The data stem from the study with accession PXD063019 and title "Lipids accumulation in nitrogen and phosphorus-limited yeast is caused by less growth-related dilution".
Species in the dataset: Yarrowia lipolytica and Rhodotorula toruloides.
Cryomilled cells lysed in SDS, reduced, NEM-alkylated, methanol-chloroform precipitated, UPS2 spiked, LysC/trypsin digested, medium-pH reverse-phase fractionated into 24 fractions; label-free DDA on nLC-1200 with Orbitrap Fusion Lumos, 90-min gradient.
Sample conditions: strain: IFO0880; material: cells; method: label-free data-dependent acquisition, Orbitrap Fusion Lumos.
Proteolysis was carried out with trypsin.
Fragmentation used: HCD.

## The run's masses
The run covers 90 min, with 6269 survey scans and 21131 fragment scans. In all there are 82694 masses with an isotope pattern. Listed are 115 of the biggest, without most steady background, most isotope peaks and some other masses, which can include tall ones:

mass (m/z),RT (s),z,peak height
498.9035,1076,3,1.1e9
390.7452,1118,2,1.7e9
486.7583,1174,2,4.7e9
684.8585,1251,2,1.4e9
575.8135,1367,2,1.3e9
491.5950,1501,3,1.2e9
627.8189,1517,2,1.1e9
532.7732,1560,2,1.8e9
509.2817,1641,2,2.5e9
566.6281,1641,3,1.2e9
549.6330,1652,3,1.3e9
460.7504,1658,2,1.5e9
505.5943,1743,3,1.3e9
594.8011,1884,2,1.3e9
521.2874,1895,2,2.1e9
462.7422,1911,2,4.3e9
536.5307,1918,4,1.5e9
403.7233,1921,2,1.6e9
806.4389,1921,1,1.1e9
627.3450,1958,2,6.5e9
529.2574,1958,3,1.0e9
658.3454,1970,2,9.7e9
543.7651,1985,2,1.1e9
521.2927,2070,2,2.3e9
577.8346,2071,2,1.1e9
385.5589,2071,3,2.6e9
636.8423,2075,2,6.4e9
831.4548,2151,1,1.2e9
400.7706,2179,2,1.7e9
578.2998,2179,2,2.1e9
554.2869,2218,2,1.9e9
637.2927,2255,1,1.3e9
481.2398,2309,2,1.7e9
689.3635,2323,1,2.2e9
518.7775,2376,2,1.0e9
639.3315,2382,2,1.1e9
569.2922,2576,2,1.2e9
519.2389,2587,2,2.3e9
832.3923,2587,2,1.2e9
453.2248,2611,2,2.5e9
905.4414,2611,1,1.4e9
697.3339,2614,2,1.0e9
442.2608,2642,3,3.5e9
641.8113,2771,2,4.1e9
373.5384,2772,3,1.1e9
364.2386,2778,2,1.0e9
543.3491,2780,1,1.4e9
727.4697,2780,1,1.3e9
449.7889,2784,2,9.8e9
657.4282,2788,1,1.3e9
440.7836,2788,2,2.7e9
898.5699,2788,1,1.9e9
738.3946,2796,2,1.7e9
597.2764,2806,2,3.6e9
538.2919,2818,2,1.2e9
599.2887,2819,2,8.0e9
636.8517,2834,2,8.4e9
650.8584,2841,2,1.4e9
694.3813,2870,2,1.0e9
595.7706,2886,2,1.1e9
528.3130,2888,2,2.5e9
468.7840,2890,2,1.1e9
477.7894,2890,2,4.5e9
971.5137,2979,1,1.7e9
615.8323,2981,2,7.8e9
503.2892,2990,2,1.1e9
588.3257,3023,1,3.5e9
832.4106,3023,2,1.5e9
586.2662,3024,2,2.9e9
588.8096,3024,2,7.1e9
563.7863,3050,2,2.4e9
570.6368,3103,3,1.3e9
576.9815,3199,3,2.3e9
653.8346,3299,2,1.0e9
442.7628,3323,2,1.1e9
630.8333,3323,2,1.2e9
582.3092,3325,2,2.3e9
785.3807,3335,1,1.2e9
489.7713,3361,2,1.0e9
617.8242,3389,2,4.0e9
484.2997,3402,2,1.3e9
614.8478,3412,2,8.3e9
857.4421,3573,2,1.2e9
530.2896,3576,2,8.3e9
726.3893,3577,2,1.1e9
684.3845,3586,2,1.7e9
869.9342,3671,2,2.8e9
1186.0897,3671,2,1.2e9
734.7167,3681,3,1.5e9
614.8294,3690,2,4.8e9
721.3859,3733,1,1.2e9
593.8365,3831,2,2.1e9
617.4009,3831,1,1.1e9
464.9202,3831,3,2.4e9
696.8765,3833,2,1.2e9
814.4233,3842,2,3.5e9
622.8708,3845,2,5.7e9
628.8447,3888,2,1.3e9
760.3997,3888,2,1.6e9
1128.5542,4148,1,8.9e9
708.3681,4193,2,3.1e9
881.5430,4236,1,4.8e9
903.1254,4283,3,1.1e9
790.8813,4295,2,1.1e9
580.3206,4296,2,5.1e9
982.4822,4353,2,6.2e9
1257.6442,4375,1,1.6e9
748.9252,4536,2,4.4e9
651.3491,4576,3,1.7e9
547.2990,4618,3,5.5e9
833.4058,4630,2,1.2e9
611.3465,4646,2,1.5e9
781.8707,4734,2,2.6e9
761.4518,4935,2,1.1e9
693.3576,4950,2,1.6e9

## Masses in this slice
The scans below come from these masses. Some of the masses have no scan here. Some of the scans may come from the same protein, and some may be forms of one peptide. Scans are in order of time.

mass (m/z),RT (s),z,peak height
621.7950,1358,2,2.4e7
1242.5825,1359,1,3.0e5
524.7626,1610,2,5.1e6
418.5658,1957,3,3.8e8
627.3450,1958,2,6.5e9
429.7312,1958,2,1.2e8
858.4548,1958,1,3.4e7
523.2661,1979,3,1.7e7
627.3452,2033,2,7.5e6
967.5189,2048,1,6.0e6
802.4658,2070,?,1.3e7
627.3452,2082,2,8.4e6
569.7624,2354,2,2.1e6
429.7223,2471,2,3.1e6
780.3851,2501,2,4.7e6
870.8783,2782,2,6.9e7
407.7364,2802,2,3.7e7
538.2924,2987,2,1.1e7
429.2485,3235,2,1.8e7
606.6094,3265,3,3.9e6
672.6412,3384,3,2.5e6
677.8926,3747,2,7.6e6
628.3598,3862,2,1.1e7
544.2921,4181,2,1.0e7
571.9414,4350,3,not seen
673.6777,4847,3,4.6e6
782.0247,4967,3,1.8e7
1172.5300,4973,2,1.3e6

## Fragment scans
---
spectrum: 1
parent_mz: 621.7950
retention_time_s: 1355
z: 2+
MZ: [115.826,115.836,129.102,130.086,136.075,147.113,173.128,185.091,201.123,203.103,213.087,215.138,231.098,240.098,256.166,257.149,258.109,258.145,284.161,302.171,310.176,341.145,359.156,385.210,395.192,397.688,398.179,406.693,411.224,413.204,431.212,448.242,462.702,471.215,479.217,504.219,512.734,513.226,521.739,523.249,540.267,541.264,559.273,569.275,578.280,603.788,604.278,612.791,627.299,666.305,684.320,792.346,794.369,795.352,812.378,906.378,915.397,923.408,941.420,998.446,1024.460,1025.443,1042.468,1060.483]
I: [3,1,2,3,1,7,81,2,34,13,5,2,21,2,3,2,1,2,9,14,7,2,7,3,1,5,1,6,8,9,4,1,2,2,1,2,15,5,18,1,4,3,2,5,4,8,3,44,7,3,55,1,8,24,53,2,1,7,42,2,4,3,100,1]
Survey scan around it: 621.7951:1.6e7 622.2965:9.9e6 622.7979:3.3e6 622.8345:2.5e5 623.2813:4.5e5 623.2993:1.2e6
Identified fragments: 147.11 (y1 +K); 310.18 (y2 +Y); 411.22 (y3 +T); 540.27 (y4 +E); 627.30 (y5 +S); 684.32 (y6 +G); 812.38 (y7 +Q); 406.69 (y7++); 941.42 (y8 +E); 471.22 (y8++); 1042.47 (y9 +T); 521.74 (y9++); 578.28 (y10++ +L); 201.12 (b2 +SL); 302.17 (b3 +T); 431.21 (b4 +E); 559.27 (b5 +Q); 129.10 (y1-H2O); 130.09 (y1-NH3); 666.31 (y6-H2O); 794.37 (y7-H2O); 795.35 (y7-NH3); 397.69 (y7-H2O++); 398.18 (y7-NH3++); 923.41 (y8-H2O); 462.70 (y8-NH3++); 1024.46 (y9-H2O); 1025.44 (y9-NH3); 512.73 (y9-H2O++); 513.23 (y9-NH3++); 569.28 (y10-H2O++); 284.16 (b3-H2O); 413.20 (b4-H2O); 541.26 (b5-H2O); 915.40 (b9-H2O); 173.13 (a2); 612.79 (prec-H2O++); 203.10 (internal-TE-CO); 213.09 (internal-TE-H2O); 215.14 (internal-LT); 231.10 (internal-TE); 240.10 (internal-EQ-H2O); 258.11 (internal-EQ); 341.15 (internal-TEQ-H2O); 359.16 (internal-TEQ); 136.08 (immonium Y)
Ranking:
- SLTEQGSETYK | near certain

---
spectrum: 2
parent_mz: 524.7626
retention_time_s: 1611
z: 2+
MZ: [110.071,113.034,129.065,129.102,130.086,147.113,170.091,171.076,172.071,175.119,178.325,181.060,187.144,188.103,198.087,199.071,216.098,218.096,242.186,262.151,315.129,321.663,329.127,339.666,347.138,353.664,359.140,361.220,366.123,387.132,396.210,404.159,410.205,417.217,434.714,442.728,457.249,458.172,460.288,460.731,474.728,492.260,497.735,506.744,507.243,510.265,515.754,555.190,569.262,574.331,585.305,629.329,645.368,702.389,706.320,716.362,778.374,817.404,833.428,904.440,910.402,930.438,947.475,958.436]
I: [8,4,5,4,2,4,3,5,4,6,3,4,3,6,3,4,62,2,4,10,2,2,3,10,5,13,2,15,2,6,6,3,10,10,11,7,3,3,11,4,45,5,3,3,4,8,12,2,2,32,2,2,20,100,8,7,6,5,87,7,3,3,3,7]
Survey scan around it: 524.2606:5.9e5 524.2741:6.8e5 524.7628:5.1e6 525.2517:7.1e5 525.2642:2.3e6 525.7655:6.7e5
Identified fragments: 175.12 (y1 +R); 262.15 (y2 +S); 361.22 (y3 +V); 460.29 (y4 +V); 574.33 (y5 +N); 645.37 (y6 +A); 702.39 (y7 +G); 833.43 (y8 +M); 417.22 (y8++); 947.48 (y9 +N); 216.10 (b2 +TN); 347.14 (b3 +M); 404.16 (b4 +G); 930.44 (y9-NH3); 198.09 (b2-H2O); 199.07 (b2-NH3); 329.13 (b3-H2O); 387.13 (b4-NH3); 458.17 (b5-NH3); 188.10 (a2); 515.75 (prec-H2O++); 129.07 (internal-GA)
Ranking:
- TNMGANVVSR | near certain

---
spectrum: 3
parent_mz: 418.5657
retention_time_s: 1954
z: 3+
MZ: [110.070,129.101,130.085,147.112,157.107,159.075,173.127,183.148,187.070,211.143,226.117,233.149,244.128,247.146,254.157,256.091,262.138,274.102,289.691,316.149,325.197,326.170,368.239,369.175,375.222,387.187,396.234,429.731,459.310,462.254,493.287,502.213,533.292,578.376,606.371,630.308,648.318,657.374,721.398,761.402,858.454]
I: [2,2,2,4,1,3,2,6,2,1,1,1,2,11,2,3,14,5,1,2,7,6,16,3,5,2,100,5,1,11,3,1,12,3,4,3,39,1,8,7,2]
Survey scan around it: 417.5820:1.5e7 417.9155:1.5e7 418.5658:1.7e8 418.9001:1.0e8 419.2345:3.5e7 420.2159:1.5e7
Identified fragments: 147.11 (y1 +K); 262.14 (y2 +D); 375.22 (y3 +I); 462.25 (y4 +S); 533.29 (y5 +A); 648.32 (y6 +D); 761.40 (y7 +I); 858.45 (y8 +P); 429.73 (y8++); 254.16 (b2 +RP); 325.20 (b3 +A); 396.23 (b4 +A); 493.29 (b5 +P); 247.15 (b5++); 606.37 (b6 +I); 721.40 (b7 +D); 129.10 (y1-H2O); 130.09 (y1-NH3); 244.13 (y2-H2O); 630.31 (y6-H2O); 316.15 (y6-NH3++); 368.24 (a4); 578.38 (a6); 159.08 (internal-AS); 183.15 (internal-PI-CO); 187.07 (internal-DA); 211.14 (internal-PI); 256.09 (internal-DAS-H2O); 274.10 (internal-DAS); 326.17 (internal-PID); 387.19 (internal-IDAS)
Ranking:
- RPAAPIDASIDK | near certain

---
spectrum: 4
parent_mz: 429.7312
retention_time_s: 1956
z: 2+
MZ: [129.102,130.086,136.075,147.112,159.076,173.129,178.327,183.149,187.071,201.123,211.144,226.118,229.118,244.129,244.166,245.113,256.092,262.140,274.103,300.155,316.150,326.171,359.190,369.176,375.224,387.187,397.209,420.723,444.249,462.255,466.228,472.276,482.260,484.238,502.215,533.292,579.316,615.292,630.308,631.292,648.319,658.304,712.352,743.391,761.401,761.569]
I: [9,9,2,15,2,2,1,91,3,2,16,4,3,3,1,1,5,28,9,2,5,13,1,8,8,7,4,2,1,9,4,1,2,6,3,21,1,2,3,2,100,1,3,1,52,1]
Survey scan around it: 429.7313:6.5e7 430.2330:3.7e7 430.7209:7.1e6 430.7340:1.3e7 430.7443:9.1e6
Compared with scan 3, this peptide measures about 395.23 Da lighter. The two peak together, so the shorter may have broken off the longer in the ion source. Shared peaks include scan 3's y1, y2, y3, y4, y5, y6 and y7. Moved by the same mass: that scan's b6 to 211.14 (b2 here), b7 to 326.17 (b3 here).
Identified fragments: 147.11 (y1 +K); 262.14 (y2 +D); 375.22 (y3 +I); 462.26 (y4 +S); 533.29 (y5 +A); 648.32 (y6 +D); 761.40 (y7 +I); 211.14 (b2 +PI); 326.17 (b3 +D); 397.21 (b4 +A); 484.24 (b5 +S); 712.35 (b7 +ID); 129.10 (y1-H2O); 130.09 (y1-NH3); 244.13 (y2-H2O); 245.11 (y2-NH3); 444.25 (y4-H2O); 630.31 (y6-H2O); 631.29 (y6-NH3); 316.15 (y6-NH3++); 743.39 (y7-H2O); 466.23 (b5-H2O); 579.32 (b6-H2O); 183.15 (a2); 420.72 (prec-H2O++); 159.08 (internal-AS); 173.13 (internal-SI-CO); 187.07 (internal-DA); 201.12 (internal-SI); 229.12 (internal-ID); 256.09 (internal-DAS-H2O); 274.10 (internal-DAS); 300.16 (internal-IDA); 387.19 (internal-IDAS)
Ranking:
- PIDASIDK | near certain

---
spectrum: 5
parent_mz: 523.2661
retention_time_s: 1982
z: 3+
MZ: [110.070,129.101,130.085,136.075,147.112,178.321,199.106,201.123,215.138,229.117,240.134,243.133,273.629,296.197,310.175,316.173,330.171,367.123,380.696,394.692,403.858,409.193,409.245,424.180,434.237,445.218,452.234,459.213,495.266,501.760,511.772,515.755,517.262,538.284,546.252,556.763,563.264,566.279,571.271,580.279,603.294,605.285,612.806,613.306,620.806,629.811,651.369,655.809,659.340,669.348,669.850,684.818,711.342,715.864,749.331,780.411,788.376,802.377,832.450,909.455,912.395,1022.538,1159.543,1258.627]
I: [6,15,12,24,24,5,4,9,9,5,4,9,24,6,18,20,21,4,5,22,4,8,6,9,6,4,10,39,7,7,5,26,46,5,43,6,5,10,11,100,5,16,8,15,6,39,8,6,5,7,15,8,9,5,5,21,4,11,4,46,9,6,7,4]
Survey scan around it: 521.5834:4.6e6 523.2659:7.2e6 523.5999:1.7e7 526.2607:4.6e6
Identified fragments: 147.11 (y1 +K); 310.18 (y2 +Y); 409.25 (y3 +V); 538.28 (y4 +E); 651.37 (y5 +L); 780.41 (y6 +E); 909.46 (y7 +E); 1022.54 (y8 +I); 511.77 (y8++); 715.86 (y11++ +RDH); 409.19 (b3 +HRD); 546.25 (b4 +H); 273.63 (b4++); 659.34 (b5 +I); 330.17 (b5++); 788.38 (b6 +E); 394.69 (b6++); 459.21 (b7++ +E); 515.76 (b8++ +L); 1159.54 (b9 +E); 580.28 (b9++); 629.81 (b10++ +V); 711.34 (b11++ +Y); 129.10 (y1-H2O); 130.09 (y1-NH3); 571.27 (b9-H2O++); 620.81 (b10-H2O++); 517.26 (prec-H2O+++); 201.12 (internal-EV-CO); 215.14 (internal-IE-CO); 229.12 (internal-EV); 243.13 (internal-IE); 110.07 (immonium H); 136.08 (immonium Y)
Ranking:
- HRDHIEELEVYK | near certain

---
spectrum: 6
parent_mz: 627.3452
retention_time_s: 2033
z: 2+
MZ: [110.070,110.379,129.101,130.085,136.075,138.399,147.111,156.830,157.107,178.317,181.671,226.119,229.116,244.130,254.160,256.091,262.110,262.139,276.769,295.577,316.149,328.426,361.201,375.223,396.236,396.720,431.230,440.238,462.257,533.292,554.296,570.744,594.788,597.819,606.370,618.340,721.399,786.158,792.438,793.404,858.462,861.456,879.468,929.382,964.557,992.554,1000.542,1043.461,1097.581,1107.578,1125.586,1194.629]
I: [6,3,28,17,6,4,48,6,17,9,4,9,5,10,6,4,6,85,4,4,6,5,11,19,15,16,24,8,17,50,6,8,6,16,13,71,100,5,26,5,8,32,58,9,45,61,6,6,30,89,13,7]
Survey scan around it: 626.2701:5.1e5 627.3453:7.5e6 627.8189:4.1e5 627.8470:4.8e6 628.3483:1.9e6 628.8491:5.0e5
The same neutral mass as scan 3, in a different charge state. Shared peaks include scan 3's b6, b7, y1, y2, y3, y4, y5 and y8.
Identified fragments: 147.11 (y1 +K); 262.14 (y2 +D); 375.22 (y3 +I); 462.26 (y4 +S); 533.29 (y5 +A); 858.46 (y8 +PID); 1000.54 (y10 +AA); 1097.58 (y11 +P); 254.16 (b2 +RP); 396.24 (b4 +AA); 606.37 (b6 +PI); 721.40 (b7 +D); 361.20 (b7++); 792.44 (b8 +A); 396.72 (b8++); 879.47 (b9 +S); 440.24 (b9++); 992.55 (b10 +I); 1107.58 (b11 +D); 554.30 (b11++); 129.10 (y1-H2O); 130.09 (y1-NH3); 244.13 (y2-H2O); 316.15 (y6-NH3++); 861.46 (b9-H2O); 431.23 (b9-H2O++); 964.56 (a10); 618.34 (prec-H2O++)
Ranking:
- RPAAPIDASIDK | near certain

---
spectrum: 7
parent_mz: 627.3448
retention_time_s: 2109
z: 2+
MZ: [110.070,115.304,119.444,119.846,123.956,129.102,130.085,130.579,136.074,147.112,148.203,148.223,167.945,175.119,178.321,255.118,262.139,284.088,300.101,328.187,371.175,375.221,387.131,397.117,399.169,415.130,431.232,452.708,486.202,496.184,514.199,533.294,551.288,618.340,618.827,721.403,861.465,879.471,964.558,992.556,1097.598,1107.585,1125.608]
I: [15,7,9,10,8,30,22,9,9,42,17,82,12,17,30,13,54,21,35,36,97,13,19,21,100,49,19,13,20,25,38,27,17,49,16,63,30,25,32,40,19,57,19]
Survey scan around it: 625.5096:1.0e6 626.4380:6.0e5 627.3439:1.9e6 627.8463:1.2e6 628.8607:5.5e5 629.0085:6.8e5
The same neutral mass as scan 3, at another charge, but 3 min later. The peaks in common include scan 3's b7, y1, y2, y3 and y5.
Identified fragments: 147.11 (y1 +K); 262.14 (y2 +D); 375.22 (y3 +I); 533.29 (y5 +AS); 1097.60 (y11); 721.40 (b7); 879.47 (b9 +AS); 992.56 (b10 +I); 1107.59 (b11 +D); 129.10 (y1-H2O); 130.09 (y1-NH3); 861.47 (b9-H2O); 431.23 (b9-H2O++); 964.56 (a10); 618.34 (prec-H2O++); 618.83 (prec-NH3++)
Ranking:
- RPAAPIDASIDK | very likely

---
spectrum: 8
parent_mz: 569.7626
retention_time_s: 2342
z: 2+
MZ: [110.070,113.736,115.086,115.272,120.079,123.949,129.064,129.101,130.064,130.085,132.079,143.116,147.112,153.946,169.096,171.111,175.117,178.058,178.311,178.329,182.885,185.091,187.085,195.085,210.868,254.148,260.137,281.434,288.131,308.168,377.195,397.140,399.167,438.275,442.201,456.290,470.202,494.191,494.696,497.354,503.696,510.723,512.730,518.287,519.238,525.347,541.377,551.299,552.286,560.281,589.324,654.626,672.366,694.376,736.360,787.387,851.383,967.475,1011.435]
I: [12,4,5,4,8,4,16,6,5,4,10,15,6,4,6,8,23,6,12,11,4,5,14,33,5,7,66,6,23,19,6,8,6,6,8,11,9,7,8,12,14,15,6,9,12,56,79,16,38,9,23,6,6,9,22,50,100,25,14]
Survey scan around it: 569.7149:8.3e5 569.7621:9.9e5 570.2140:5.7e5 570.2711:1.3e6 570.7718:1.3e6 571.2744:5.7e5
Identified fragments: 175.12 (y1 +R); 518.29 (y4 +EIT); 589.32 (y5 +A); 736.36 (y6 +M[Oxidation]); 851.38 (y7 +D); 519.24 (y8++ +W); 288.13 (b2 +TW); 787.39 (y7-CH4SO); 510.72 (y8-NH3++); 260.14 (a2)
Ranking:
- TWDM[Oxidation]AEITR | near certain

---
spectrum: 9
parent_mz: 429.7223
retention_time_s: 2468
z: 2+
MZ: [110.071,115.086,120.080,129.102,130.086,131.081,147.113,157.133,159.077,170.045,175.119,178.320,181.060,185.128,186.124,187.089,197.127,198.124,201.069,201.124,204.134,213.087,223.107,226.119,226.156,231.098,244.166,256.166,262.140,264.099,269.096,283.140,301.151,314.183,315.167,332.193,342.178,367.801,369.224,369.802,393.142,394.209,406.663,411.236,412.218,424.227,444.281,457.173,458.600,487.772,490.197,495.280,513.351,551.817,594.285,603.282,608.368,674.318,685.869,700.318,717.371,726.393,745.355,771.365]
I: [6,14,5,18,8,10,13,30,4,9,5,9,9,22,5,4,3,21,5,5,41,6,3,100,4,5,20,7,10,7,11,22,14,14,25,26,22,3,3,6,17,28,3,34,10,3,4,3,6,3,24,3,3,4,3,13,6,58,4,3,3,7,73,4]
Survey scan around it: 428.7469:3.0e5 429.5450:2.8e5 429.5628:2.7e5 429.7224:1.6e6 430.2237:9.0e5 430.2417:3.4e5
Identified fragments: 147.11 (y1 +K); 262.14 (y2 +D); 490.20 (y3 +C[Nethylmaleimide]); 603.28 (y4 +L); 674.32 (y5 +A); 745.36 (y6 +A); 185.13 (b2 +IA); 256.17 (b3 +A); 129.10 (y1-H2O); 130.09 (y1-NH3); 157.13 (a2); 457.17 (internal-LC[Nethylmaleimide]D)
Ranking:
- IAALC[Nethylmaleimide]DK | very likely

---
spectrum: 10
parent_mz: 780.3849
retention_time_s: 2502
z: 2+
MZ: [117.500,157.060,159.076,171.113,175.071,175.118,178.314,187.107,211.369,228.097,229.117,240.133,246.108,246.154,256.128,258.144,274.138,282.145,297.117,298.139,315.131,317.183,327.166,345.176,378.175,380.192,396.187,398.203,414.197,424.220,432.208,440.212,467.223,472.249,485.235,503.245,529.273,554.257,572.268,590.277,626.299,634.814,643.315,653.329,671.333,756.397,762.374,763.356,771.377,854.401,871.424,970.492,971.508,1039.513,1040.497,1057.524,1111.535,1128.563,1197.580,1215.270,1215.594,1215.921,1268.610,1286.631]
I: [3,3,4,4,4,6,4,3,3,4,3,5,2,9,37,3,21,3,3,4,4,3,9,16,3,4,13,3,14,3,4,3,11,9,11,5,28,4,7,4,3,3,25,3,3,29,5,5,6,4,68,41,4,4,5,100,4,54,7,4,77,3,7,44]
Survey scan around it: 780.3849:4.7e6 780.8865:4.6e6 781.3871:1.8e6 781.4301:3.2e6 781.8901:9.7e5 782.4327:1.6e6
Identified fragments: 175.12 (y1 +R); 246.15 (y2 +A); 472.25 (y4 +PE); 529.27 (y5 +G); 643.32 (y6 +N); 756.40 (y7 +L); 871.42 (y8 +D); 970.49 (y9 +V); 1057.52 (y10 +S); 1128.56 (y11 +A); 1215.59 (y12 +S); 1286.63 (y13 +A); 175.07 (b2 +SS); 274.14 (b3 +V); 345.18 (b4 +A); 432.21 (b5 +S); 503.25 (b6 +A); 590.28 (b7 +S); 854.40 (y8-NH3); 1039.51 (y10-H2O); 1040.50 (y10-NH3); 1111.54 (y11-NH3); 1197.58 (y12-H2O); 1268.61 (y13-H2O); 634.81 (y13-H2O++); 157.06 (b2-H2O); 256.13 (b3-H2O); 327.17 (b4-H2O); 414.20 (b5-H2O); 485.24 (b6-H2O); 572.27 (b7-H2O); 671.33 (b8-H2O); 317.18 (a4); 771.38 (prec-H2O++); 159.08 (internal-AS); 171.11 (internal-VA); 187.11 (internal-SV); 228.10 (internal-SAS-H2O); 229.12 (internal-DL); 240.13 (internal-SVA-H2O); 246.11 (internal-SAS); 258.14 (internal-SVA); 298.14 (internal-PEA)
Ranking:
- SSVASASVDLNGPEAR | near certain

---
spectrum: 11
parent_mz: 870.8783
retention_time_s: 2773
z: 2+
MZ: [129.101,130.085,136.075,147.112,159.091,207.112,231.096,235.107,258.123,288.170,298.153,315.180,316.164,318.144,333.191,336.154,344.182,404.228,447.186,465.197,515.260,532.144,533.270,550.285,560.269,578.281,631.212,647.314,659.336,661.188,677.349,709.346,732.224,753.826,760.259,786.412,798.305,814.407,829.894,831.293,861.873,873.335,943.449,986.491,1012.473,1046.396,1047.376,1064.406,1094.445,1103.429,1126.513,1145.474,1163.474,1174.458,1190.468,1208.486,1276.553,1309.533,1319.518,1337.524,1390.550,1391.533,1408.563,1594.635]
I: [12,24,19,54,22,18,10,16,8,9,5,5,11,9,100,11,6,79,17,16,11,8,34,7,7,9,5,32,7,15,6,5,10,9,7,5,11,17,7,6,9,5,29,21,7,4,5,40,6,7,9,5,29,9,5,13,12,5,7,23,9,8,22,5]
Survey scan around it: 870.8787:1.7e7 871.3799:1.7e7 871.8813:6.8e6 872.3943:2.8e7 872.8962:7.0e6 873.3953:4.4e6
Identified fragments: 147.11 (y1 +K); 333.19 (y2 +W); 404.23 (y3 +A); 533.27 (y4 +E); 647.31 (y5 +N); 798.31 (y6 +C[Trioxidation]); 1064.41 (y8 +HE); 1163.47 (y9 +V); 1276.55 (y10 +I); 753.83 (y12++ +TE); 235.11 (b2 +YA); 336.15 (b3 +T); 465.20 (b4 +E); 578.28 (b5 +I); 677.35 (b6 +V); 814.41 (b7 +H); 943.45 (b8 +E); 1094.45 (b9 +C[Trioxidation]); 1208.49 (b10 +N); 1337.52 (b11 +E); 1408.56 (b12 +A); 1594.64 (b13 +W); 129.10 (y1-H2O); 130.09 (y1-NH3); 315.18 (y2-H2O); 316.16 (y2-NH3); 515.26 (y4-H2O); 1046.40 (y8-H2O); 1047.38 (y8-NH3); 1145.47 (y9-H2O); 318.14 (b3-H2O); 447.19 (b4-H2O); 560.27 (b5-H2O); 659.34 (b6-H2O); 1190.47 (b10-H2O); 1319.52 (b11-H2O); 1390.55 (b12-H2O); 1391.53 (b12-NH3); 207.11 (a2); 550.29 (a5); 786.41 (a7); 1309.53 (a11); 861.87 (prec-H2O++); 231.10 (internal-TE); 258.12 (internal-AW); 344.18 (internal-TEI); 532.14 (internal-HEC[Trioxidation]N); 136.08 (immonium Y); 159.09 (immonium W)
Ranking:
- YATEIVHEC[Trioxidation]NEAWK | very likely

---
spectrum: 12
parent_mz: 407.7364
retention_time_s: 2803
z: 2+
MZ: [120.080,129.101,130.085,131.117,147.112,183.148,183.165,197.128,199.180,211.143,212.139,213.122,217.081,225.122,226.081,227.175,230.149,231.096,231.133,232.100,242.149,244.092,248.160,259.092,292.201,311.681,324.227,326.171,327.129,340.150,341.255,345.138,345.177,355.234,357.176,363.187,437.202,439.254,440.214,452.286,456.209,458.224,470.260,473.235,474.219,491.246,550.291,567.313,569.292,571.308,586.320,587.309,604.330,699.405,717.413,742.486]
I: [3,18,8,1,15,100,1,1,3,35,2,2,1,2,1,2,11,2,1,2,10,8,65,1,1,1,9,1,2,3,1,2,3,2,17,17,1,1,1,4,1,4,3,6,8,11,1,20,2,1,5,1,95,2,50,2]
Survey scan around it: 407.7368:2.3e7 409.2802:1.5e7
Identified fragments: 147.11 (y1 +K); 248.16 (y2 +T); 363.19 (y3 +D); 491.25 (y4 +Q); 604.33 (y5 +L); 717.41 (y6 +I); 211.14 (b2 +PI); 324.23 (b3 +L); 452.29 (b4 +Q); 567.31 (b5 +D); 129.10 (y1-H2O); 130.09 (y1-NH3); 230.15 (y2-H2O); 231.13 (y2-NH3); 345.18 (y3-H2O); 473.24 (y4-H2O); 474.22 (y4-NH3); 586.32 (y5-H2O); 587.31 (y5-NH3); 699.41 (y6-H2O); 550.29 (b5-NH3); 183.15 (a2); 199.18 (internal-IL-CO); 217.08 (internal-DT); 227.18 (internal-IL); 242.15 (internal-LQ); 244.09 (internal-QD); 327.13 (internal-QDT-H2O); 345.14 (internal-QDT); 355.23 (internal-ILQ); 357.18 (internal-LQD); 458.22 (internal-LQDT); 470.26 (internal-ILQD)
Ranking:
- PILQDTK | very likely
- PIIQDTK | long shot
Mass alone cannot separate the I and L versions.

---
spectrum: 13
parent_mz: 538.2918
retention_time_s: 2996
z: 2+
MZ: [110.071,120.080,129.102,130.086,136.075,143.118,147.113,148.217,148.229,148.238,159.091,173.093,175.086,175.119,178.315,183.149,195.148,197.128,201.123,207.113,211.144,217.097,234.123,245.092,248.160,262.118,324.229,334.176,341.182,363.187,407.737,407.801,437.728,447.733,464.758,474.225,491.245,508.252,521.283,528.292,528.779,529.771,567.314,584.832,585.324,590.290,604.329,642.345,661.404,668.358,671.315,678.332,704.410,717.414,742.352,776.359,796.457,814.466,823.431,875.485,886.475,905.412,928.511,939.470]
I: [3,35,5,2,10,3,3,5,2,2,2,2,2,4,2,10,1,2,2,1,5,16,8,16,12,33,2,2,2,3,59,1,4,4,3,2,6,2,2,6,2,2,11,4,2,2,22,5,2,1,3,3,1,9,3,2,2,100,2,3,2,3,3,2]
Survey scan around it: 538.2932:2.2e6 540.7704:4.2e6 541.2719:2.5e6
Against scan 12, the neutral mass is about 261.11 Da heavier. Recurring here: scan 12's y1, y2, y3, y4, y5 and y6.
Identified fragments: 147.11 (y1 +K); 248.16 (y2 +T); 363.19 (y3 +D); 491.25 (y4 +Q); 604.33 (y5 +L); 717.41 (y6 +I); 814.47 (y7 +P); 407.74 (y7++); 928.51 (y8 +N); 464.76 (y8++); 262.12 (b2 +FN); 129.10 (y1-H2O); 130.09 (y1-NH3); 796.46 (y7-H2O); 245.09 (b2-NH3); 234.12 (a2); 183.15 (internal-PI-CO); 211.14 (internal-PI); 324.23 (internal-PIL); 567.31 (internal-PILQD); 668.36 (internal-PILQDT); 120.08 (immonium F)
Ranking:
- FNPILQDTK | near certain

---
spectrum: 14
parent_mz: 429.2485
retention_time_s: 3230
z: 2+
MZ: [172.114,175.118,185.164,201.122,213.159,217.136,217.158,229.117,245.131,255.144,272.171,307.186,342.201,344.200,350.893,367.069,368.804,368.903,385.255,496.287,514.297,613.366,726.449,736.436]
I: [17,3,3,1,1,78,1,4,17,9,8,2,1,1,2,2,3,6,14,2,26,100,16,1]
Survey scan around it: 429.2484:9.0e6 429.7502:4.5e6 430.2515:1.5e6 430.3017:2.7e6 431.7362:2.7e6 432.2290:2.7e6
Identified fragments: 175.12 (y1 +R); 272.17 (y2 +P); 385.26 (y3 +I); 514.30 (y4 +E); 613.37 (y5 +V); 307.19 (y5++); 726.45 (y6 +I); 245.13 (b2 +MI); 344.20 (b3 +V); 255.14 (y2-NH3); 496.29 (y4-H2O); 217.14 (a2); 185.16 (internal-IV-CO); 201.12 (internal-VE-CO); 213.16 (internal-IV); 229.12 (internal-VE); 342.20 (internal-IVE)
Ranking:
- MIVEIPR | near certain

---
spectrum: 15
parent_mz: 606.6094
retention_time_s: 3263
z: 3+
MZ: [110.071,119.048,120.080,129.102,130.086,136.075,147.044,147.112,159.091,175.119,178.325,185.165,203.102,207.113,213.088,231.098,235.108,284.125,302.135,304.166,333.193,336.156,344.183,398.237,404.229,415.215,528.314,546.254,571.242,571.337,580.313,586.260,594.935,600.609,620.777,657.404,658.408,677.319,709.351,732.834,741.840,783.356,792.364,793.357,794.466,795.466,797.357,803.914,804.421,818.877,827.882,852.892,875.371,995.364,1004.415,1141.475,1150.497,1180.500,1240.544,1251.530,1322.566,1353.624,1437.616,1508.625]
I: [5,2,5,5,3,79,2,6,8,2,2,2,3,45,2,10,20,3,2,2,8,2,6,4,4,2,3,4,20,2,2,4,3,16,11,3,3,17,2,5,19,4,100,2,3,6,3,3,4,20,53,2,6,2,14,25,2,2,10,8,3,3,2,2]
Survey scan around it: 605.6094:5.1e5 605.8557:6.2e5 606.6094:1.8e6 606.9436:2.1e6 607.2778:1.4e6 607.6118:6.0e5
Compared with scan 11, this peptide measures about 77.06 Da heavier. Shared peaks include scan 11's b2, b3, y1, y2 and y3. Shifted by that mass, divided by the ion's charge: scan 11's y6 to 875.37, y8 to 1141.48, y9 to 1240.54, y10 to 1353.62, y12++ to 792.36.
Identified fragments: 147.11 (y1 +K); 333.19 (y2 +W); 404.23 (y3 +A); 875.37 (y6 +C[Nethylmaleimide]NE); 1004.42 (y7 +E); 1141.48 (y8 +H); 571.24 (y8++); 1240.54 (y9 +V); 620.78 (y9++); 1353.62 (y10 +I); 677.32 (y10++); 741.84 (y11++ +E); 792.36 (y12++ +T); 827.88 (y13++ +A); 235.11 (b2 +YA); 336.16 (b3 +T); 586.26 (b9++); 129.10 (y1-H2O); 130.09 (y1-NH3); 732.83 (y11-H2O++); 783.36 (y12-H2O++); 818.88 (y13-H2O++); 207.11 (a2); 600.61 (prec-H2O+++); 203.10 (internal-TE-CO); 213.09 (internal-TE-H2O); 231.10 (internal-TE); 284.13 (internal-ATE-H2O); 302.14 (internal-ATE); 344.18 (internal-TEI); 110.07 (immonium H); 136.08 (immonium Y); 159.09 (immonium W)
Ranking:
- YATEIVHEC[Nethylmaleimide]NEAWK | near certain

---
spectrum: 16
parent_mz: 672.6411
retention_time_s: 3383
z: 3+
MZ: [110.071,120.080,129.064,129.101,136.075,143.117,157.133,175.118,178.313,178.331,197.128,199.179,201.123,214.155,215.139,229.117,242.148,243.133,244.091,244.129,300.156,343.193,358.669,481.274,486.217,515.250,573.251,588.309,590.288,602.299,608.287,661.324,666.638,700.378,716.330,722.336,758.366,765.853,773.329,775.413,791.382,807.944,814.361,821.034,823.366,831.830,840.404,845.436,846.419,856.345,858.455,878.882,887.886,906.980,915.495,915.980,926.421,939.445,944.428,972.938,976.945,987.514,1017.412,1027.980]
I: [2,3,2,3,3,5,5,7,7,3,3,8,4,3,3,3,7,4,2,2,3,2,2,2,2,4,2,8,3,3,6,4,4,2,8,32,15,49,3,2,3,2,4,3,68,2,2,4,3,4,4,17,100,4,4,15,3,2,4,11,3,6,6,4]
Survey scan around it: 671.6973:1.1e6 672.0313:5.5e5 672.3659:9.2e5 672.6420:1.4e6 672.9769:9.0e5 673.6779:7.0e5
Identified fragments: 175.12 (y1 +R); 758.37 (y6); 515.25 (y8++ +RD); 608.29 (y9++ +W); 722.34 (y11++ +PM); 765.85 (y12++ +S); 823.37 (y13++ +D); 887.89 (y14++ +E); 944.43 (y15++ +I); 972.94 (y16++ +G); 129.06 (b2 +AG); 242.15 (b3 +I); 486.22 (b5 +ED); 573.25 (b6 +S); 814.36 (y13-H2O++); 878.88 (y14-H2O++); 214.16 (a3); 666.64 (prec-H2O+++); 201.12 (internal-EV-CO); 215.14 (internal-IE-CO); 229.12 (internal-EV); 243.13 (internal-IE); 300.16 (internal-GIE)
Ranking:
- AGIEDSPMWRDPEEVER | near certain

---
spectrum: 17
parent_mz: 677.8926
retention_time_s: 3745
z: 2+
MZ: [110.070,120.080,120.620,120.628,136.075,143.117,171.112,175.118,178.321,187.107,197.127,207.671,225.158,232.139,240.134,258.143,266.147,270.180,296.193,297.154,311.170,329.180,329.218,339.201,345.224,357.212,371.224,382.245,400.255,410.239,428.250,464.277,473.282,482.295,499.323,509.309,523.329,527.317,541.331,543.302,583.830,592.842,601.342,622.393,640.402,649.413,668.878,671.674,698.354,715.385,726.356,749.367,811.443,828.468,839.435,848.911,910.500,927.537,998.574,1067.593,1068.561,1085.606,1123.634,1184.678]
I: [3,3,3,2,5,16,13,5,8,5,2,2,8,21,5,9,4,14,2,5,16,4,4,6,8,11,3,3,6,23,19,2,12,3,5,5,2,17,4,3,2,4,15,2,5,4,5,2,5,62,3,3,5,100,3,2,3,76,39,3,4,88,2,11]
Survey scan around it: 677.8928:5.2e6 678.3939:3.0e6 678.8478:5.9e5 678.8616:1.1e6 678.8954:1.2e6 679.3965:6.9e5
Identified fragments: 175.12 (y1 +R); 232.14 (y2 +G); 345.22 (y3 +I); 473.28 (y4 +Q); 601.34 (y5 +Q); 715.39 (y6 +N); 828.47 (y7 +I); 927.54 (y8 +V); 464.28 (y8++); 998.57 (y9 +A); 1085.61 (y10 +S); 543.30 (y10++); 1184.68 (y11 +V); 592.84 (y11++); 171.11 (b2 +GL); 270.18 (b3 +V); 357.21 (b4 +S); 428.25 (b5 +A); 527.32 (b6 +V); 640.40 (b7 +I); 1123.63 (b11); 698.35 (y6-NH3); 811.44 (y7-NH3); 910.50 (y8-NH3); 1067.59 (y10-H2O); 583.83 (y11-H2O++); 339.20 (b4-H2O); 410.24 (b5-H2O); 509.31 (b6-H2O); 622.39 (b7-H2O); 143.12 (a2); 329.22 (a4); 400.26 (a5); 499.32 (a6); 187.11 (internal-VS); 240.13 (internal-VSA-H2O); 258.14 (internal-VSA)
Ranking:
- GLVSAVINQQIGR | near certain

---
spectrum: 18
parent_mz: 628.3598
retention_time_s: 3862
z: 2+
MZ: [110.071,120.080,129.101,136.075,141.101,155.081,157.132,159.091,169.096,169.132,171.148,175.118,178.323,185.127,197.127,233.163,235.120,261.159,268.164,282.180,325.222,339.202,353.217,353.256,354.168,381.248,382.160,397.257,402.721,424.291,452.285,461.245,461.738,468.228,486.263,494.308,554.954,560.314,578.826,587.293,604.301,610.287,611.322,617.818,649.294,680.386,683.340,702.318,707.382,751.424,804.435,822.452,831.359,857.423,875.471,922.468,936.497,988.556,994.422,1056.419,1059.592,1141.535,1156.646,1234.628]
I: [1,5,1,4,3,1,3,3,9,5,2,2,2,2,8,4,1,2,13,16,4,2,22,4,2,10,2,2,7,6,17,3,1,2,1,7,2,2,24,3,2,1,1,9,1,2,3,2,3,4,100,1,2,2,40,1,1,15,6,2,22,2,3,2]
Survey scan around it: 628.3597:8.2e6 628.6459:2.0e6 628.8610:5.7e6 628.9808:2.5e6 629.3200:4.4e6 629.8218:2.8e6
Identified fragments: 175.12 (y1 +R); 461.25 (y4 +SQA); 560.31 (y5 +V); 707.38 (y6 +F); 804.44 (y7 +P); 402.72 (y7++); 875.47 (y8 +A); 988.56 (y9 +L); 1059.59 (y10 +A); 1156.65 (y11 +P); 578.83 (y11++); 197.13 (b2 +VP); 268.16 (b3 +A); 381.25 (b4 +L); 452.29 (b5 +A); 486.26 (y9-NH3++); 169.13 (a2); 353.26 (a4); 424.29 (a5); 141.10 (internal-PA-CO); 157.13 (internal-AL-CO); 169.10 (internal-PA); 185.13 (internal-AL); 282.18 (internal-PAL); 353.22 (internal-PALA); 120.08 (immonium F)
Ranking:
- VPALAPFVSQAR | near certain

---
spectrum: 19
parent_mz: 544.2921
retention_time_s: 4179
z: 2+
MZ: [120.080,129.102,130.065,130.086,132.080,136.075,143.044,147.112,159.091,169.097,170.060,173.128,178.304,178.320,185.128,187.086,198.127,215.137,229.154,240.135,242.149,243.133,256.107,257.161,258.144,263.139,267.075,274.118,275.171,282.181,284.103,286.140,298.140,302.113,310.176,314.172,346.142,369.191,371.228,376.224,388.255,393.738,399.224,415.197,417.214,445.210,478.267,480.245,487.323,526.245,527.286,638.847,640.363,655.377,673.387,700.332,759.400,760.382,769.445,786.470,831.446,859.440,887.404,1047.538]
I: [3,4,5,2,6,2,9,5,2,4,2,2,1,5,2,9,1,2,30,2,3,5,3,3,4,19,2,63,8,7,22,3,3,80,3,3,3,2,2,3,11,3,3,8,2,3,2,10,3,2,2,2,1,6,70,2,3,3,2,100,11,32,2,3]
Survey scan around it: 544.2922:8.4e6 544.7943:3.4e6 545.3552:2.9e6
Identified fragments: 147.11 (y1 +K); 275.17 (y2 +Q); 388.26 (y3 +L); 487.32 (y4 +V); 673.39 (y6 +EG); 786.47 (y7 +I); 393.74 (y7++); 302.11 (b2 +DW); 415.20 (b3 +I); 700.33 (b6 +EGV); 129.10 (y1-H2O); 130.09 (y1-NH3); 257.16 (y2-H2O); 258.14 (y2-NH3); 371.23 (y3-NH3); 655.38 (y6-H2O); 769.45 (y7-NH3); 478.27 (y8-NH3++); 284.10 (b2-H2O); 274.12 (a2); 215.14 (internal-IE-CO); 242.15 (internal-LQ); 243.13 (internal-IE); 286.14 (internal-EGV); 399.22 (internal-IEGV); 159.09 (immonium W)
Ranking:
- DWIEGVLQK | near certain

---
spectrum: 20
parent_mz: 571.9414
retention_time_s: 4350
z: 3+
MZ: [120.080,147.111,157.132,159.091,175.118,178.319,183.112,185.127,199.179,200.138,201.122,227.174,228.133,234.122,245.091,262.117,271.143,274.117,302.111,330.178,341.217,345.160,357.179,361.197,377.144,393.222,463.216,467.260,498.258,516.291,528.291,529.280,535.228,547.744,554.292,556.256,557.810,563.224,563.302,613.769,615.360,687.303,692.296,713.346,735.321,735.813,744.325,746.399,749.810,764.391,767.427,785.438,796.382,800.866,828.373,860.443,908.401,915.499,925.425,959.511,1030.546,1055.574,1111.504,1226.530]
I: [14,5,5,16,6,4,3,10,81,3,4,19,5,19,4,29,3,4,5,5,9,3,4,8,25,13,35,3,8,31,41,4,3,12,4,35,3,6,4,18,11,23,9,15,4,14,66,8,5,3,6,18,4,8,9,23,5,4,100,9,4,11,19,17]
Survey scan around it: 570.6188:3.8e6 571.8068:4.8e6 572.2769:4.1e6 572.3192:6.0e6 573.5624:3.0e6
Identified fragments: 175.12 (y1 +R); 361.20 (y2 +W); 498.26 (y3 +H); 713.35 (y5 +SQ); 357.18 (y5++); 828.37 (y6 +D); 925.43 (y7 +P); 463.22 (y7++); 1111.50 (y8 +W); 556.26 (y8++); 1226.53 (y9 +D); 613.77 (y9++); 687.30 (y10++ +F); 744.33 (y11++ +N); 800.87 (y12++ +I); 227.17 (b2 +LI); 341.22 (b3 +N); 908.40 (y7-NH3); 547.74 (y8-NH3++); 735.32 (y11-H2O++); 735.81 (y11-NH3++); 199.18 (a2); 200.14 (internal-IN-CO); 228.13 (internal-IN); 234.12 (internal-NF-CO); 262.12 (internal-NF); 274.12 (internal-DW-CO); 302.11 (internal-DW); 377.14 (internal-NFD); 563.22 (internal-NFDW); 120.08 (immonium F); 159.09 (immonium W)
Ranking:
- LINFDWPDSQHWR | near certain

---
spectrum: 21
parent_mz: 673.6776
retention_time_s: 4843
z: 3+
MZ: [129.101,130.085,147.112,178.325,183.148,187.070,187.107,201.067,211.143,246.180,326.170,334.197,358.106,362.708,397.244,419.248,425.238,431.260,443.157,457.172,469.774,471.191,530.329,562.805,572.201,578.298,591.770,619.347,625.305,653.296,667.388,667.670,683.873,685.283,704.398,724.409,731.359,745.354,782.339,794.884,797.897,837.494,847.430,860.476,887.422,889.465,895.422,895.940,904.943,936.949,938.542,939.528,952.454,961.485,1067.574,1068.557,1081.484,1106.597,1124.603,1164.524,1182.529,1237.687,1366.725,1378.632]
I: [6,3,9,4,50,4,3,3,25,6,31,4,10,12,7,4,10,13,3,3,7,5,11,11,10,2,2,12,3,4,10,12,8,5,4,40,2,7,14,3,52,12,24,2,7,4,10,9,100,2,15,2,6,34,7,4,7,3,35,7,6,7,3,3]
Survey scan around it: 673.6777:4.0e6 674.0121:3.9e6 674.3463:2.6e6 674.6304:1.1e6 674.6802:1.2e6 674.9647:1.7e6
Identified fragments: 147.11 (y1 +K); 246.18 (y2 +V); 431.26 (y4 +GQ); 530.33 (y5 +V); 667.39 (y6 +H); 334.20 (y6++); 724.41 (y7 +G); 362.71 (y7++); 837.49 (y8 +I); 419.25 (y8++); 938.54 (y9 +T); 469.77 (y9++); 1067.57 (y10 +E); 1124.60 (y11 +G); 562.81 (y11++); 1237.69 (y12 +I); 619.35 (y12++); 1366.73 (y13 +E); 683.87 (y13++); 797.90 (y14++ +C[Nethylmaleimide]); 847.43 (y15++ +V); 904.94 (y16++ +D); 961.49 (y17++ +L); 211.14 (b2 +PL); 326.17 (b3 +D); 425.24 (b4 +V); 653.30 (b5 +C[Nethylmaleimide]); 782.34 (b6 +E); 895.42 (b7 +I); 1081.48 (b9 +GE); 1182.53 (b10 +T); 745.35 (b13++ +IGH); 794.88 (b14++ +V); 887.42 (b16++ +GQ); 936.95 (b17++ +V); 129.10 (y1-H2O); 130.09 (y1-NH3); 1106.60 (y11-H2O); 895.94 (y16-H2O++); 1164.52 (b10-H2O); 183.15 (a2); 397.24 (a4); 667.67 (prec-H2O+++); 187.07 (internal-GE); 358.11 (internal-C[Nethylmaleimide]E); 443.16 (internal-DVC[Nethylmaleimide]); 457.17 (internal-VC[Nethylmaleimide]E); 471.19 (internal-C[Nethylmaleimide]EI); 572.20 (internal-DVC[Nethylmaleimide]E)
Ranking:
- PLDVC[Nethylmaleimide]EIGETIGHVGQVK | near certain

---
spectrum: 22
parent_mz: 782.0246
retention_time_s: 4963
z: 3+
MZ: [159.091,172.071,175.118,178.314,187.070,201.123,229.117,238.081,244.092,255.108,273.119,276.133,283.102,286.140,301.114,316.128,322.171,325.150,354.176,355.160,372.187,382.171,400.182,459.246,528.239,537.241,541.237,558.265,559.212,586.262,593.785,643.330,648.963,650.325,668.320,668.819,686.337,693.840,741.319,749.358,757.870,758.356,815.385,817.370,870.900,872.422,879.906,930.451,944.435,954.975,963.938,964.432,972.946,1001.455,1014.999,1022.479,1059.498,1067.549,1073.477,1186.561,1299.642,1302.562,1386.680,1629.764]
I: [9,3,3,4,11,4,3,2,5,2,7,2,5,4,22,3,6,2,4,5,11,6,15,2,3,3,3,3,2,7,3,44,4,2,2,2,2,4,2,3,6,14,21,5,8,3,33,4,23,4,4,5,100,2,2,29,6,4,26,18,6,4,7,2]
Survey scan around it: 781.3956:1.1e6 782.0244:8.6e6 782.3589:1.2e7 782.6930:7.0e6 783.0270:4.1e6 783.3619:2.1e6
Identified fragments: 175.12 (y1 +R); 459.25 (y3 +HF); 643.33 (y5 +PS); 322.17 (y5++); 758.36 (y6 +D); 944.44 (y7 +W); 1073.48 (y8 +E); 537.24 (y8++); 1186.56 (y9 +L); 593.79 (y9++); 1299.64 (y10 +L); 650.33 (y10++); 1386.68 (y11 +S); 693.84 (y11++); 757.87 (y12++ +Q); 1629.76 (y13 +D); 815.39 (y13++); 879.91 (y14++ +E); 972.95 (y15++ +W); 1022.48 (y16++ +V); 172.07 (b3 +GGG); 301.11 (b4 +E); 400.18 (b5 +V); 586.26 (b6 +W); 528.24 (y8-H2O++); 749.36 (y12-NH3++); 870.90 (y14-H2O++); 963.94 (y15-H2O++); 964.43 (y15-NH3++); 283.10 (b4-H2O); 382.17 (b5-H2O); 273.12 (a4); 372.19 (a5); 558.27 (a6); 187.07 (internal-GE); 201.12 (internal-SL); 229.12 (internal-EV); 244.09 (internal-DQ); 286.14 (internal-GEV); 316.13 (internal-WE); 559.21 (internal-WEDQ); 159.09 (immonium W)
Ranking:
- GGGEVWEDQSLLEWDPSHFR | near certain

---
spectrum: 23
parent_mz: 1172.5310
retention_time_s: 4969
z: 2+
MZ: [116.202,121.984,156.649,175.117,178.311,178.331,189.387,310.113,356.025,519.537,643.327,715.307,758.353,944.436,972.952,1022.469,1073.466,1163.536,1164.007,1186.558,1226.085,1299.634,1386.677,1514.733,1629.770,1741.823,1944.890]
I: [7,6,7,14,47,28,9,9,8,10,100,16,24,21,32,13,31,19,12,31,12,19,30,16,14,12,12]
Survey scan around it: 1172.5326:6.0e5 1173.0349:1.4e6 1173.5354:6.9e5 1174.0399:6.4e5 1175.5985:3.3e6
The same neutral mass as scan 22, at another charge and at about the same time. The peaks in common include that scan's y7, y8, y9, y10, y11, y13, y15++ and y16++.
Identified fragments: 175.12 (y1 +R); 643.33 (y5); 758.35 (y6 +D); 944.44 (y7 +W); 1073.47 (y8 +E); 1186.56 (y9 +L); 1299.63 (y10 +L); 1386.68 (y11 +S); 1514.73 (y12 +Q); 1629.77 (y13 +D); 1944.89 (y15 +WE); 972.95 (y15++); 1022.47 (y16++ +V); 715.31 (b7); 1163.54 (prec-H2O++); 1164.01 (prec-NH3++)
Ranking:
- GGGEVWEDQSLLEWDPSHFR | near certain

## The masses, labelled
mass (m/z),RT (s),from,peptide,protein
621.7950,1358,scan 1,SLTEQGSETYK,dynamin GTPase (A0A0K3CRS7)
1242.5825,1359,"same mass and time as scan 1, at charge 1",SLTEQGSETYK,dynamin GTPase (A0A0K3CRS7)
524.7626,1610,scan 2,TNMGANVVSR,BY PROTMAP: gi|342321222|gb|EGU13157.1| Nucleoporin [Rhodotorula glutinis ATCC 204091] (A0A0K3CK19)
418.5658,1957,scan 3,RPAAPIDASIDK,Inorganic pyrophosphatase (A0A2T0A5B7)
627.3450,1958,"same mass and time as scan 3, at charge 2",RPAAPIDASIDK,Inorganic pyrophosphatase (A0A2T0A5B7)
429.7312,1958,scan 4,PIDASIDK,Inorganic pyrophosphatase (A0A2T0A5B7)
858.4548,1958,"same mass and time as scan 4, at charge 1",PIDASIDK,Inorganic pyrophosphatase (A0A2T0A5B7)
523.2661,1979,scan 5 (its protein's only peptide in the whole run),HRDHIEELEVYK,Proteophosphoglycan ppg4 (A0A0K3C925) (rests on one peptide)
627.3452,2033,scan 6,RPAAPIDASIDK,Inorganic pyrophosphatase (A0A2T0A5B7)
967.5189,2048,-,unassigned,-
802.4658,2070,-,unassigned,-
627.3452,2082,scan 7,RPAAPIDASIDK,Inorganic pyrophosphatase (A0A2T0A5B7)
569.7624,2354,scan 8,TWDM[Oxidation]AEITR,BY PROTMAP: gi|342321222|gb|EGU13157.1| Nucleoporin [Rhodotorula glutinis ATCC 204091] (A0A0K3CK19)
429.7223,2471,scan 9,IAALC[Nethylmaleimide]DK,dynamin GTPase (A0A0K3CRS7)
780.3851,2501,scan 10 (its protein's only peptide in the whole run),SSVASASVDLNGPEAR,BY PROTMAP: gi|647395809|emb|CDR37525.1| RHTO0S02e15984g1_1 [Rhodosporidium toruloides] (A0A0K3CDD7) (rests on one peptide)
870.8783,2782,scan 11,YATEIVHEC[Trioxidation]NEAWK,Inorganic pyrophosphatase (A0A2T0A5B7)
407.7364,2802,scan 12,PILQDTK,Inorganic pyrophosphatase (A0A2T0A5B7)
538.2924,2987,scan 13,FNPILQDTK,Inorganic pyrophosphatase (A0A2T0A5B7)
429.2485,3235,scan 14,MIVEIPR,Inorganic pyrophosphatase (A0A2T0A5B7)
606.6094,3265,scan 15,YATEIVHEC[Nethylmaleimide]NEAWK,Inorganic pyrophosphatase (A0A2T0A5B7)
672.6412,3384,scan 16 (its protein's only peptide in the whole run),AGIEDSPMWRDPEEVER,G-patch domain-containing protein (A0A0K3CSY8) (rests on one peptide)
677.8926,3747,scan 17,GLVSAVINQQIGR,BY PROTMAP: gi|342321222|gb|EGU13157.1| Nucleoporin [Rhodotorula glutinis ATCC 204091] (A0A0K3CK19)
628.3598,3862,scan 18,VPALAPFVSQAR,"BY PROTMAP: gi|472587984|gb|EMS25480.1| Exocyst complex, component Exoc1 [Rhodosporidium toruloides NP11] gi|647401513|emb|CDR47803.1| RHTO0S15e02168g1_1 [Rhodosporidium toruloides] (A0A0K3CGY4)"
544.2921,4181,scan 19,DWIEGVLQK,"BY PROTMAP: gi|472587984|gb|EMS25480.1| Exocyst complex, component Exoc1 [Rhodosporidium toruloides NP11] gi|647401513|emb|CDR47803.1| RHTO0S15e02168g1_1 [Rhodosporidium toruloides] (A0A0K3CGY4)"
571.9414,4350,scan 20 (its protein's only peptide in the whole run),LINFDWPDSQHWR,FGENESH: predicted gene_2.293 protein (A0A0K3C8R7) (rests on one peptide)
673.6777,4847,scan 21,PLDVC[Nethylmaleimide]EIGETIGHVGQVK,Inorganic pyrophosphatase (A0A2T0A5B7)
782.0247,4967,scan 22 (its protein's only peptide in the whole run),GGGEVWEDQSLLEWDPSHFR,RNA-binding protein (A0A511KFT4) (rests on one peptide)
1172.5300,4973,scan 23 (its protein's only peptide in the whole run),GGGEVWEDQSLLEWDPSHFR,RNA-binding protein (A0A511KFT4) (rests on one peptide)

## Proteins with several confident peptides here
- Scans 1 and 9: 2 peptides of dynamin GTPase (FGENESH: predicted gene_16.92, A0A0K3CRS7). These scans cover residues 117-127 and 378-384 of its 950 residues.
- Scans 2, 8 and 17: 3 peptides of BY PROTMAP: gi|342321222|gb|EGU13157.1| Nucleoporin [Rhodotorula glutinis ATCC 204091] (FGENESH: predicted gene_12.65, A0A0K3CK19). These scans cover residues 1073-1081, 1111-1120 and 1382-1394 of its 1940 residues.
- Scans 3, 4, 6, 7, 11, 12, 13, 14, 15 and 21: 7 peptides of Inorganic pyrophosphatase (AAT19DRAFT_15879, A0A2T0A5B7). These scans cover residues 46-52, 66-74, 119-136, 215-228 and 266-277 of its 286 residues.
- Scans 18 and 19: 2 peptides of BY PROTMAP: gi|472587984|gb|EMS25480.1| Exocyst complex, component Exoc1 [Rhodosporidium toruloides NP11] gi|647401513|emb|CDR47803.1| RHTO0S15e02168g1_1 [Rhodosporidium toruloides] (FGENESH: predicted gene_7.444, A0A0K3CGY4). These scans cover residues 845-853 and 1008-1019 of its 1164 residues.